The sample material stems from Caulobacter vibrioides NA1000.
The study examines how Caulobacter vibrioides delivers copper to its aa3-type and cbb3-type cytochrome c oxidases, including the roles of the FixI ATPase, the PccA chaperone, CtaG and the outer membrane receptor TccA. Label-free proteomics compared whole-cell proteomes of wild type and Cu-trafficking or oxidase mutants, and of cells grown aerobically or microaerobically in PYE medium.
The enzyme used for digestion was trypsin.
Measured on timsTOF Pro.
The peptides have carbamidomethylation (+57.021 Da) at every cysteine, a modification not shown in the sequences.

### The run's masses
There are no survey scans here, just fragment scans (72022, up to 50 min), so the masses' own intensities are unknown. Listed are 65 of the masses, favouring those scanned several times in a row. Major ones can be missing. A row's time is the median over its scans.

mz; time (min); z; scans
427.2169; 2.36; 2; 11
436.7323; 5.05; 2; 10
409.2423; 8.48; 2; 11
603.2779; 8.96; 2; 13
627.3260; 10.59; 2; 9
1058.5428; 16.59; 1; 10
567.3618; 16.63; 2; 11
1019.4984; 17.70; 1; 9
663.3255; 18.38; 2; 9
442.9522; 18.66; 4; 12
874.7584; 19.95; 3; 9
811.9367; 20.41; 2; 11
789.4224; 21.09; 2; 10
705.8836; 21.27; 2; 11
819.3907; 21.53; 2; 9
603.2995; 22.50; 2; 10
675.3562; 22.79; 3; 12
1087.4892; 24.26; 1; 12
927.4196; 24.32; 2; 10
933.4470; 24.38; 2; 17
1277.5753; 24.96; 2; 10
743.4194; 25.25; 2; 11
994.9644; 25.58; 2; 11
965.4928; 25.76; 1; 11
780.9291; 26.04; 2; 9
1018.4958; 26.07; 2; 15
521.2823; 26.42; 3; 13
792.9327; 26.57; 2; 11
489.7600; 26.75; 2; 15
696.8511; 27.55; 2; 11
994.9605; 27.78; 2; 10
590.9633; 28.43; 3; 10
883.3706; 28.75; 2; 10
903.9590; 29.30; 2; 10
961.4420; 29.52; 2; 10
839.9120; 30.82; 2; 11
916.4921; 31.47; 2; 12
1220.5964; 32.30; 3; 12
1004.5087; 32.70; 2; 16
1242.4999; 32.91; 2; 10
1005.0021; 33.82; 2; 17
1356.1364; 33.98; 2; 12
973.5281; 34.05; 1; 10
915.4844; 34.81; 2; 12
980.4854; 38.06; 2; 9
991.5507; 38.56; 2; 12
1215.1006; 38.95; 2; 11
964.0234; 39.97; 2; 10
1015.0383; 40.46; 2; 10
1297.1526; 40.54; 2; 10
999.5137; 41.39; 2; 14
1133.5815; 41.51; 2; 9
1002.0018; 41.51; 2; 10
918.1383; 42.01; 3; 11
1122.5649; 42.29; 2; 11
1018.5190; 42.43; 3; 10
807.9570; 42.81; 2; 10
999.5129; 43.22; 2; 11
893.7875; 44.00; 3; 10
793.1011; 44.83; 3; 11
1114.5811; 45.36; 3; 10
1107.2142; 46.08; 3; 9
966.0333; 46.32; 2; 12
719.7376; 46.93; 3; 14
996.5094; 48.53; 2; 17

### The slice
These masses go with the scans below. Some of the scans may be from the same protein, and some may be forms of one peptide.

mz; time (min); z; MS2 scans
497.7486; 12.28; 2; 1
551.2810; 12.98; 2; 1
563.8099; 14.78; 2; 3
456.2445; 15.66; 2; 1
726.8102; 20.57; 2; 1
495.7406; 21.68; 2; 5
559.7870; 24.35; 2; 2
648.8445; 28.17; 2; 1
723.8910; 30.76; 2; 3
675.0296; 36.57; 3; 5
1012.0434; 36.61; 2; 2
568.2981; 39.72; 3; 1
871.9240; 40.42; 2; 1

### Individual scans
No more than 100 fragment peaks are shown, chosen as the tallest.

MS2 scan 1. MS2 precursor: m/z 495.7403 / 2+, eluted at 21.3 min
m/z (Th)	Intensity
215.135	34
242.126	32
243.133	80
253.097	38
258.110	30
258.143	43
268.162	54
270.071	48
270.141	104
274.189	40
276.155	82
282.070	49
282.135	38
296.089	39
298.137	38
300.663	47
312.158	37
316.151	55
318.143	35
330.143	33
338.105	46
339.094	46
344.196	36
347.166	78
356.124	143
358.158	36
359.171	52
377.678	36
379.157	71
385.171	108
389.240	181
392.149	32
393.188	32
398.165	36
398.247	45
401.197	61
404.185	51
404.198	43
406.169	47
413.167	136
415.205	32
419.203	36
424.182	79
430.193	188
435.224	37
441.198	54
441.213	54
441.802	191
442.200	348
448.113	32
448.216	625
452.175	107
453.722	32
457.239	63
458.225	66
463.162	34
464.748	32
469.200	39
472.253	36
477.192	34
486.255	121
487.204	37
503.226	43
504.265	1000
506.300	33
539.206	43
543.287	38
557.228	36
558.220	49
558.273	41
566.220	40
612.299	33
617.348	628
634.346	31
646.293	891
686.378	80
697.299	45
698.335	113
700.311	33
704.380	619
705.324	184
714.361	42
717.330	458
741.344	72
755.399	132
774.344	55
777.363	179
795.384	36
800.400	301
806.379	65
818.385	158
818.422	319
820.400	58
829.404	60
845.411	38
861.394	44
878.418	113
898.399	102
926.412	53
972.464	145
Assignment: GDNSIDLEK [confident]
From: Chemoreceptor McpA (mcpA, Q00986)
Peak identities:
276.155,y2
389.240,y3
504.265,y4
617.348,y5
704.380,y6
818.422,y7
258.143,y2-H2O
486.255,y4-H2O
300.663,y5-NH3^2
458.225,y8-H2O^2
270.071,b3-NH3
469.200,b5-H2O
298.137,internal SID-H2O
316.151,internal SID
358.158,internal DLE
430.193,internal DNSI

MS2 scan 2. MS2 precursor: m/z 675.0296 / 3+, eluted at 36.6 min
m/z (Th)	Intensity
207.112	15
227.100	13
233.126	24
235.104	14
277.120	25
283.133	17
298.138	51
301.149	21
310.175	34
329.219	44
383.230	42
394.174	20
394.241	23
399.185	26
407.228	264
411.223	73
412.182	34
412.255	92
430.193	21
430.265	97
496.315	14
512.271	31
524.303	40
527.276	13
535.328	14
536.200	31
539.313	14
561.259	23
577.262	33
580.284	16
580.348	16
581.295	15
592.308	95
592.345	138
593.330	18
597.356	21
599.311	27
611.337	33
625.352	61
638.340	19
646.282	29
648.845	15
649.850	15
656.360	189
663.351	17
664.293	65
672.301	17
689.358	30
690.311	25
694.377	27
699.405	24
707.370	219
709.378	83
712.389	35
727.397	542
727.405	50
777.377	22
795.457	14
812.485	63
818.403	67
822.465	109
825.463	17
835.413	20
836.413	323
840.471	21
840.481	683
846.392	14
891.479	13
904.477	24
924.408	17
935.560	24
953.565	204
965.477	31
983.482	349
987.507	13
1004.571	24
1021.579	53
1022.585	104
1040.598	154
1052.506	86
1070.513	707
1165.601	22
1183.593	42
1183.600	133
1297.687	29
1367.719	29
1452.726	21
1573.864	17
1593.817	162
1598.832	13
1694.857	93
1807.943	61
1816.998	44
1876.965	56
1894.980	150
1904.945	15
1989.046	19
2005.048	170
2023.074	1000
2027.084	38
Assignment: KSITPEALISFEDGKPYK [confident]
From: ROS/MUCR transcriptional regulator MucR1 (mucR1, A0A0H3C569)
Peak identities:
310.175,y2
407.228,y3
535.328,y4
592.345,y5
707.370,y6
836.413,y7
983.482,y8
1070.513,y9
1183.600,y10
592.308,y10^2
648.845,y11^2
1367.719,y12
1593.817,y14
1694.857,y15
1807.943,y16
904.477,y16^2
1894.980,y17
329.219,b3
430.265,b4
656.360,b6
727.397,b7
840.481,b8
953.565,b9
1040.598,b10
1876.965,b17
689.358,y6-H2O
818.403,y7-H2O
965.477,y8-H2O
1052.506,y9-H2O
412.255,b4-H2O
822.465,b8-H2O
935.560,b9-H2O
1022.585,b10-H2O
649.850,b12-H2O^2
1598.832,b15-H2O
699.405,a7
812.485,a8
2023.074,p
227.100,internal PE
277.120,internal FE
298.138,internal PEA
301.149,internal DGK
399.185,internal TPEA
411.223,internal PEAL
430.193,internal EDGK
524.303,internal PEALI
611.337,internal PEALIS

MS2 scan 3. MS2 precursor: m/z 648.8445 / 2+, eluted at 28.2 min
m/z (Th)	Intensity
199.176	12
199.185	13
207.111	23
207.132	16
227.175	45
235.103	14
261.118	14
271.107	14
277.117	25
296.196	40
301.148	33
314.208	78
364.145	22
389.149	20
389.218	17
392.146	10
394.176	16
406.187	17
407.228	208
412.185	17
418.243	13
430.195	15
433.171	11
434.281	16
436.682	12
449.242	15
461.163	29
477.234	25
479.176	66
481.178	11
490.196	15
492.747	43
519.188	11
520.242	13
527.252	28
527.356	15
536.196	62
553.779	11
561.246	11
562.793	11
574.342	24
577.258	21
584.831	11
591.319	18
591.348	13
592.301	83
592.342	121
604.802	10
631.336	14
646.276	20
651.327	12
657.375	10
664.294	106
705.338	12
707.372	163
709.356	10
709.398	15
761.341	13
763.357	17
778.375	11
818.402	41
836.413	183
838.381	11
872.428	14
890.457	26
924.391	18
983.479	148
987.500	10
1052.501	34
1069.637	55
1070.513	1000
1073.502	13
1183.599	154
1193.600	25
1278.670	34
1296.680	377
Relative to scan 2, this peptide measures about 726.39 Da lighter. Shared peaks include scan 2's y3, y5, y6, y7, y8, y9, y10 and y10^2. Moved by the same mass: that scan's b9 to 227.175 (b2 here), b10 to 314.208 (b3 here).
Assignment: LISFEDGKPYK [confident]
From: ROS/MUCR transcriptional regulator MucR1 (mucR1, A0A0H3C569)
Peak identities:
407.228,y3
592.342,y5
707.372,y6
836.413,y7
983.479,y8
1070.513,y9
1183.599,y10
592.301,y10^2
227.175,b2
314.208,b3
705.338,b6
890.457,b8
987.500,b9
389.218,y3-H2O
818.402,y7-H2O
1052.501,y9-H2O
527.252,y9-NH3^2
296.196,b3-H2O
1296.680,p
277.117,internal FE
301.148,internal DGK
392.146,internal FED
430.195,internal EDGK
477.234,internal ISFE
479.176,internal SFED

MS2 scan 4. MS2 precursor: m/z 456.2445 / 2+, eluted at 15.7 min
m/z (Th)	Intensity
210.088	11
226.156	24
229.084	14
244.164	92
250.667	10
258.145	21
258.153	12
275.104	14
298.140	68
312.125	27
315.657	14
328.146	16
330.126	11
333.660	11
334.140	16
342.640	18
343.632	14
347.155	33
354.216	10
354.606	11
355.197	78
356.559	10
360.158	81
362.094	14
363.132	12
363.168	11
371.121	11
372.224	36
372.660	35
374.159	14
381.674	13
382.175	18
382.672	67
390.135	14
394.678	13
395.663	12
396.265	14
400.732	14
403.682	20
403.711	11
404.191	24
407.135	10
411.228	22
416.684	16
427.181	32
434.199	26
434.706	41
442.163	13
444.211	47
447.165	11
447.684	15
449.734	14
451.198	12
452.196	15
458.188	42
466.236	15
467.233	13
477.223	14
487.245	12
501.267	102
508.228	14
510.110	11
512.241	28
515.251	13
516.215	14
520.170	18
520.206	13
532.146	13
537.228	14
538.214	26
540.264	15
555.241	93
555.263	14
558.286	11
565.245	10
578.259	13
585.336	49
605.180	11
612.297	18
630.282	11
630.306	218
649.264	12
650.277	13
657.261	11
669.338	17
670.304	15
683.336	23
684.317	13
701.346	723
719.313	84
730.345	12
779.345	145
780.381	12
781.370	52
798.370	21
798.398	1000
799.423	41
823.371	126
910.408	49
Assignment: LPAEEQPK [confident]
From: Chemoreceptor McpA (mcpA, Q00986)
Peak identities:
244.164,y2
372.224,y3
501.267,y4
630.306,y5
315.657,y5^2
701.346,y6
798.398,y7
411.228,b4
540.264,b5
226.156,y2-H2O
354.216,y3-H2O
355.197,y3-NH3
612.297,y5-H2O
683.336,y6-H2O
684.317,y6-NH3
780.381,y7-H2O
781.370,y7-NH3
298.140,internal PAE
427.181,internal PAEE
458.188,internal AEEQ
555.241,internal PAEEQ

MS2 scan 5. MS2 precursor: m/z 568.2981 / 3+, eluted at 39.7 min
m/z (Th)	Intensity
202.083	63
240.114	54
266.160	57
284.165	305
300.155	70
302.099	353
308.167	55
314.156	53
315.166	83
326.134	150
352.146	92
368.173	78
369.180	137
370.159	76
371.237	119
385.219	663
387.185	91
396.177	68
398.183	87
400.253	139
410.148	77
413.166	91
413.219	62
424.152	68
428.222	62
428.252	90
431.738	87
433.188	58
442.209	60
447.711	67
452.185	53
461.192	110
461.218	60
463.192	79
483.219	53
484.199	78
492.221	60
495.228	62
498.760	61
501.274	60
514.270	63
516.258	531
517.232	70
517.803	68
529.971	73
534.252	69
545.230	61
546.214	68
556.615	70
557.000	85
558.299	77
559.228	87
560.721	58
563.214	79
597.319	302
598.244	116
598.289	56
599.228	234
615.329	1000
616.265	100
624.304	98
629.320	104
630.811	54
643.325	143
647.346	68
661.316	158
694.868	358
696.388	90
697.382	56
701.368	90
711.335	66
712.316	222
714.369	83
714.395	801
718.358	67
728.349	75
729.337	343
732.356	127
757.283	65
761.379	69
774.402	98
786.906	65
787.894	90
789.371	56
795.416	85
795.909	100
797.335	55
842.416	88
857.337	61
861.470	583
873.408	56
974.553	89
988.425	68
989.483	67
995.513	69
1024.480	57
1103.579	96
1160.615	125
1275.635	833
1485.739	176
Assignment: ISNIN(+0.98)GELFVVMTHK [confident]
From: Chemoreceptor McpA (mcpA, Q00986)
Peak identities:
385.219,y3
516.258,y4
615.329,y5
308.167,y5^2
714.395,y6
861.470,y7
974.553,y8
1103.579,y9
1160.615,y10
1275.635,y11
694.868,y12^2
795.416,y14^2
315.166,b3
428.252,b4
729.337,b7
842.416,b8
989.483,b9
266.160,y2-H2O
597.319,y5-H2O
696.388,y6-H2O
697.382,y6-NH3
629.320,y11-H2O^2
1485.739,y13-NH3
711.335,b7-H2O
712.316,b7-NH3
400.253,a4
202.083,internal SN
300.155,internal GEL
302.099,internal N(+0.98)GE

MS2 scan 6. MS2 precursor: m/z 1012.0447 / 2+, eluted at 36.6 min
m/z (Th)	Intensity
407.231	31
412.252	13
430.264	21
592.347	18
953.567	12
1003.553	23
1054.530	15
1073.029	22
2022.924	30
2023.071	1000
Same neutral mass as scan 2, in a different charge state and at about the same time. The peaks in common include that scan's b4, b9, y3 and y5.
Assignment: KSITPEALISFEDGKPYK [tentative]
From: ROS/MUCR transcriptional regulator MucR1 (mucR1, A0A0H3C569), if the peptide is right
Peak identities:
407.231,y3
592.347,y5
430.264,b4
953.567,b9
412.252,b4-H2O
2023.071,p

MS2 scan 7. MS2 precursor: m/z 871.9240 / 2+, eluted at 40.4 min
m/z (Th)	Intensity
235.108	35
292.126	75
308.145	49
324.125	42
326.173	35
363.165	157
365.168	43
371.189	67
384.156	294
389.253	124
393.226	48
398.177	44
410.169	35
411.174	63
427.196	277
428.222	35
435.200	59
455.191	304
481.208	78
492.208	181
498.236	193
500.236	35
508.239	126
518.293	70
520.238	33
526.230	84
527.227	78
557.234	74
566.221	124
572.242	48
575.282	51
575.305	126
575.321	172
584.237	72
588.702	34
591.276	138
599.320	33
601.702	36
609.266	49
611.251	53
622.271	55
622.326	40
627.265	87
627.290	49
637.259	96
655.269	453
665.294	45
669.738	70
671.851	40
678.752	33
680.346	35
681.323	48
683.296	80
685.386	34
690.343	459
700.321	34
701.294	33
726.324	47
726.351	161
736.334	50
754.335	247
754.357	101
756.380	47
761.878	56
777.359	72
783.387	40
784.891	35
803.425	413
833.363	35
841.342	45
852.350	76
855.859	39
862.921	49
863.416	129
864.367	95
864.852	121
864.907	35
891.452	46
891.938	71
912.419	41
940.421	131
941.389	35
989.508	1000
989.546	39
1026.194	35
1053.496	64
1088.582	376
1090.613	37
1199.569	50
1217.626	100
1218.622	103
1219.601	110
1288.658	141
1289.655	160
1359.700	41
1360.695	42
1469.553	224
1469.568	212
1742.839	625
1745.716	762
Assignment: YGYAAEVWIDGETLR [confident]
From: Conserved hypothetical membrane protein (CCNA_03742, A0A0H3CCC7)
Peak identities:
389.253,y3
518.293,y4
575.321,y5
690.343,y6
803.425,y7
989.508,y8
1088.582,y9
1217.626,y10
1288.658,y11
1359.700,y12
680.346,y12^2
761.878,y13^2
384.156,b3
455.191,b4
526.230,b5
655.269,b6
754.335,b7
940.421,b8
1053.496,b9
637.259,b6-H2O
736.334,b7-H2O
427.196,a4
498.236,a5
726.351,a7
862.921,p-H2O^2
863.416,p-NH3^2
1742.839,p
235.108,internal YA
363.165,internal GYAA
1218.622,y10 M+1
1289.655,y11 M+1
1360.695,y12 M+1

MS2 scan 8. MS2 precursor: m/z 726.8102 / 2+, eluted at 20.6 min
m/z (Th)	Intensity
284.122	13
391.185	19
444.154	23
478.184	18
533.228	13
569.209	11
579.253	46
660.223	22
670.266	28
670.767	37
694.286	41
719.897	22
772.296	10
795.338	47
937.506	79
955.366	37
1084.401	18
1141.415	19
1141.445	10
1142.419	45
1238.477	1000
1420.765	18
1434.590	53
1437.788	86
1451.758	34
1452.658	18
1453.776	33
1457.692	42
Assignment: LTPGECTDGMSER [confident]
From: Conserved hypothetical membrane protein (CCNA_03742, A0A0H3CCC7)
Peak identities:
579.253,y5
694.286,y6
795.338,y7
955.366,y8
478.184,y8^2
1084.401,y9
1141.415,y10
1238.477,y11
670.266,y12^2
284.122,internal PGE
444.154,internal PGEC
670.767,y12^2 M+1

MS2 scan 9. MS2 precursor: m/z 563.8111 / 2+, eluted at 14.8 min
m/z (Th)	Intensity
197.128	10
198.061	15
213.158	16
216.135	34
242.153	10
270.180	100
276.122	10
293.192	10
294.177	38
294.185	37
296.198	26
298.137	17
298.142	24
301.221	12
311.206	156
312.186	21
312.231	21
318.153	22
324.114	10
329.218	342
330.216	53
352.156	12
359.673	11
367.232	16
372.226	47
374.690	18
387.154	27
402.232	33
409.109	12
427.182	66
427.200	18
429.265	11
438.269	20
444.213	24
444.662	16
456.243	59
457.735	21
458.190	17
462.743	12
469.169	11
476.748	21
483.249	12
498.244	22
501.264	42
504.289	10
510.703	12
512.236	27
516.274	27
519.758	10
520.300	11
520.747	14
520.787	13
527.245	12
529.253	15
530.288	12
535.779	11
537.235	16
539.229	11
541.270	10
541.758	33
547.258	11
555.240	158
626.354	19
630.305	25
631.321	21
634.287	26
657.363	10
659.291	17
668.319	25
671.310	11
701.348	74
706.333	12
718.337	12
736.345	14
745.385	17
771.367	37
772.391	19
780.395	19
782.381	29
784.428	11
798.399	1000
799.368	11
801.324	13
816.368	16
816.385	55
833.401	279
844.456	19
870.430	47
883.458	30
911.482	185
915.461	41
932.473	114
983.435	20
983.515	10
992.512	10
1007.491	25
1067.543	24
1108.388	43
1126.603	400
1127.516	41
Against scan 4, this peptide measures about 215.13 Da heavier. Shared peaks include that scan's y3, y4, y5, y6 and y7. Shifted by that mass: that scan's b4 to 626.354 (b6 here).
Assignment: SKLPAEEQPK [confident]
From: Chemoreceptor McpA (mcpA, Q00986)
Peak identities:
372.226,y3
501.264,y4
630.305,y5
701.348,y6
798.399,y7
911.482,y8
456.243,y8^2
520.300,y9^2
216.135,b2
329.218,b3
626.354,b6
883.458,b8
483.249,y4-H2O
780.395,y7-H2O
311.206,b3-H2O
312.186,b3-NH3
301.221,a3
298.142,internal PAE
387.154,internal EEQ
427.182,internal PAEE
458.190,internal AEEQ
555.240,internal PAEEQ

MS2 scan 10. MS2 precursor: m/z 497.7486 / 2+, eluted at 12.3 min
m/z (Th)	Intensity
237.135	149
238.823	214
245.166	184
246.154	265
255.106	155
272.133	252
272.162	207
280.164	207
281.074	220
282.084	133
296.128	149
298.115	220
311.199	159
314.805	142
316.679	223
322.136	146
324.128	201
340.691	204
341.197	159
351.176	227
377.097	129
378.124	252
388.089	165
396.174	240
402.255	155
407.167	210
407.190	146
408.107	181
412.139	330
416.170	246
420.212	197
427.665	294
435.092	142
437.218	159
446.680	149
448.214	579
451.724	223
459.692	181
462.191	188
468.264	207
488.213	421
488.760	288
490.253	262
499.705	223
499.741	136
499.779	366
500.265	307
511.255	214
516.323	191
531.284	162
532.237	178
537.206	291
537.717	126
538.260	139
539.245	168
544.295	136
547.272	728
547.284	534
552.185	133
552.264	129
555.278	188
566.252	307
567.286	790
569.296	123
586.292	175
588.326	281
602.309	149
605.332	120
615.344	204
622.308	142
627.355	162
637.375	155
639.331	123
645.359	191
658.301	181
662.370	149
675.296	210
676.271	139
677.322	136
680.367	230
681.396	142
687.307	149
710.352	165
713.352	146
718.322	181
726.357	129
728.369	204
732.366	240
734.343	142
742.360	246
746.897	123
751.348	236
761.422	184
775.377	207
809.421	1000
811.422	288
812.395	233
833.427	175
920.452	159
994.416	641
Assignment: unknown

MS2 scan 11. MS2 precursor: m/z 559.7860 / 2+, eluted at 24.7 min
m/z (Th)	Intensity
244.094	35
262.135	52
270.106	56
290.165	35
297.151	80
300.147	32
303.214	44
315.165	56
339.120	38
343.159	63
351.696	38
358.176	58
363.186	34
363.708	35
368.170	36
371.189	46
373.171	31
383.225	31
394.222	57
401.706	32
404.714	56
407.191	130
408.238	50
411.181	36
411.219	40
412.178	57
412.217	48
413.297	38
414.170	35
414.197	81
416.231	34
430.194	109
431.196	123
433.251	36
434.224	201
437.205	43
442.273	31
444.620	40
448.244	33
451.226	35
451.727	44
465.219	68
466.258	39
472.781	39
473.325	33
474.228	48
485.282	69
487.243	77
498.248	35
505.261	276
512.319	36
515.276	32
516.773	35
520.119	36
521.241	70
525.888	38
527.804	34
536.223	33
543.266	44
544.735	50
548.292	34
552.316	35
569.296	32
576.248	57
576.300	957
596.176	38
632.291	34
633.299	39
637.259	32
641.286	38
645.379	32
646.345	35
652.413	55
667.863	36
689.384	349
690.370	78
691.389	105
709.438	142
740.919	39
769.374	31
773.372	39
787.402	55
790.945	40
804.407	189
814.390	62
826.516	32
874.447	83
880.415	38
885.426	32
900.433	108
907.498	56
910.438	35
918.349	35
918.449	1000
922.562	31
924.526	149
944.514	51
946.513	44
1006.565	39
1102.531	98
Assignment: SINDIAAATDK [confident]
From: Chemoreceptor McpA (mcpA, Q00986)
Peak identities:
262.135,y2
363.186,y3
434.224,y4
505.261,y5
576.300,y6
689.384,y7
804.407,y8
918.449,y9
315.165,b3
430.194,b4
487.243,y5-H2O
900.433,y9-H2O
297.151,b3-H2O
412.178,b4-H2O
343.159,internal IND
371.189,internal DIAA
414.197,internal NDIA

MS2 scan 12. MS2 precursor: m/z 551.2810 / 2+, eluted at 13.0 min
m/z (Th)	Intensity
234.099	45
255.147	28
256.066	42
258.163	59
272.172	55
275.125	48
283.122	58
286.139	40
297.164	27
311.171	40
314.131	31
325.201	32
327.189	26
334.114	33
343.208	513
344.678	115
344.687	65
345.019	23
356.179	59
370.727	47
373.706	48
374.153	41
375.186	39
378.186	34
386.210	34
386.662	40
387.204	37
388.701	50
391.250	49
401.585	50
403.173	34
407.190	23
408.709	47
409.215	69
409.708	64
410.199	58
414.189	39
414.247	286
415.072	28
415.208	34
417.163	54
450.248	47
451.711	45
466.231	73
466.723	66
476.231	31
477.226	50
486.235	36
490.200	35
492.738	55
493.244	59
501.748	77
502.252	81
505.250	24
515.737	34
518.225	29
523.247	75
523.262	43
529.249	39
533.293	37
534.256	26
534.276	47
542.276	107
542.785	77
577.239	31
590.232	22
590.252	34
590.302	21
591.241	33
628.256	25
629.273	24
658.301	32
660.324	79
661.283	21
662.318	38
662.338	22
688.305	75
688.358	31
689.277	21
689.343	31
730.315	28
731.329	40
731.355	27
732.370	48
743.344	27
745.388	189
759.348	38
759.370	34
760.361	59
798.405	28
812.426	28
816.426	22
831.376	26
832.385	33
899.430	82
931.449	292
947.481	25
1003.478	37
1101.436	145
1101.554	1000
Assignment: VADAGHHAPAR [confident]
From: Chemoreceptor McpA (mcpA, Q00986)
Peak identities:
343.208,y3
414.247,y4
688.358,y6
344.687,y6^2
745.388,y7
816.426,y8
408.709,y8^2
931.449,y9
466.231,y9^2
501.748,y10^2
286.139,b3
688.305,b7
759.348,b8
325.201,y3-H2O
534.276,y5-NH3
492.738,y10-H2O^2
660.324,a7
731.355,a8
542.276,p-H2O^2
1101.554,p
493.244,y10-H2O^2 M+1
502.252,y10^2 M+1

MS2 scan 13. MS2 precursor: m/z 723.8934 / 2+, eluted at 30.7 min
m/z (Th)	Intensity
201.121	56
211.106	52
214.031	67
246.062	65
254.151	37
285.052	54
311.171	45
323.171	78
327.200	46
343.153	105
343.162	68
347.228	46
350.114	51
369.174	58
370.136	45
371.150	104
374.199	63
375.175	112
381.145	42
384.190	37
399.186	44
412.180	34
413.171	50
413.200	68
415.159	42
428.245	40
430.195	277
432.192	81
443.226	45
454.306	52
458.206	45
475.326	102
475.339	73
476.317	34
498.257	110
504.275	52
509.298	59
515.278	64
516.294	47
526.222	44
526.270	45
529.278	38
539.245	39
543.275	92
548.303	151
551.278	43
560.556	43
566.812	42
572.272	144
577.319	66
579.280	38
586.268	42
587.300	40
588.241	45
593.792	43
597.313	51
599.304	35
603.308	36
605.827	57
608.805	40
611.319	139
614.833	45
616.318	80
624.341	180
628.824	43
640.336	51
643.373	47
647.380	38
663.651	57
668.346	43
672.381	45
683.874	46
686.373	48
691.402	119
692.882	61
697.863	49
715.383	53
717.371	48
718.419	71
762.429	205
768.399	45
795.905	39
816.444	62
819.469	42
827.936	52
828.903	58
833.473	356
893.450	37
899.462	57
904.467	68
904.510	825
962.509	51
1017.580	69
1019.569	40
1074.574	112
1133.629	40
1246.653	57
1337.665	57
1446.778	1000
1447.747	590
Compared with scan 11, the neutral mass is about 328.21 Da heavier. Shared peaks include scan 11's b4. Moved by the same mass: scan 11's y3 to 691.402 (y6 here), y4 to 762.429 (y7 here), y5 to 833.473 (y8 here), y6 to 904.510 (y9 here), y7 to 1017.580 (y10 here).
Assignment: SINDIAAATDKLSK [confident]
From: Chemoreceptor McpA (mcpA, Q00986)
Peak identities:
347.228,y3
475.326,y4
691.402,y6
762.429,y7
833.473,y8
904.510,y9
1017.580,y10
509.298,y10^2
566.812,y11^2
1246.653,y12
201.121,b2
430.195,b4
543.275,b5
816.444,y8-NH3
614.833,y12-H2O^2
412.180,b4-H2O
413.171,b4-NH3
515.278,a5
715.383,p-NH3^2
1446.778,p
327.200,internal IAAA
343.162,internal IND

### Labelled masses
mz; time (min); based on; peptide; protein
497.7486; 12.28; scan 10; no label; -
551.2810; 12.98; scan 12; VADAGHHAPAR; mcpA
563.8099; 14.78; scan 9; SKLPAEEQPK; mcpA
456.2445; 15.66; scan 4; LPAEEQPK; mcpA
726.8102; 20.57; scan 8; LTPGECTDGMSER; Conserved hypothetical membrane protein (A0A0H3CCC7)
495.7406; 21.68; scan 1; GDNSIDLEK; mcpA
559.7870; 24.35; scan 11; SINDIAAATDK; mcpA
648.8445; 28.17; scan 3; LISFEDGKPYK; mucR1
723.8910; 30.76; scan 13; SINDIAAATDKLSK; mcpA
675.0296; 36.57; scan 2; KSITPEALISFEDGKPYK; mucR1
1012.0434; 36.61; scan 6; KSITPEALISFEDGKPYK (uncertain); mucR1, if the peptide is right
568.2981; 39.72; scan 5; ISNIN(+0.98)GELFVVMTHK; mcpA
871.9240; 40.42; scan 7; YGYAAEVWIDGETLR; Conserved hypothetical membrane protein (A0A0H3CCC7)

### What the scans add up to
- Scans 1, 4, 5, 9, 11, 12 and 13: 7 peptides of Chemoreceptor McpA (mcpA, Q00986). These scans cover residues 65-79, 111-120, 221-243 and 610-620 of its 657 residues.
- Scans 2 and 3: 2 peptides of ROS/MUCR transcriptional regulator MucR1 (mucR1, A0A0H3C569). These scans cover residues 64-81 of its 142 residues. Scan 6 may belong here too.
- Scans 7 and 8: 2 peptides of Conserved hypothetical membrane protein (CCNA_03742, A0A0H3CCC7). These scans cover residues 101-113 and 115-129 of its 144 residues.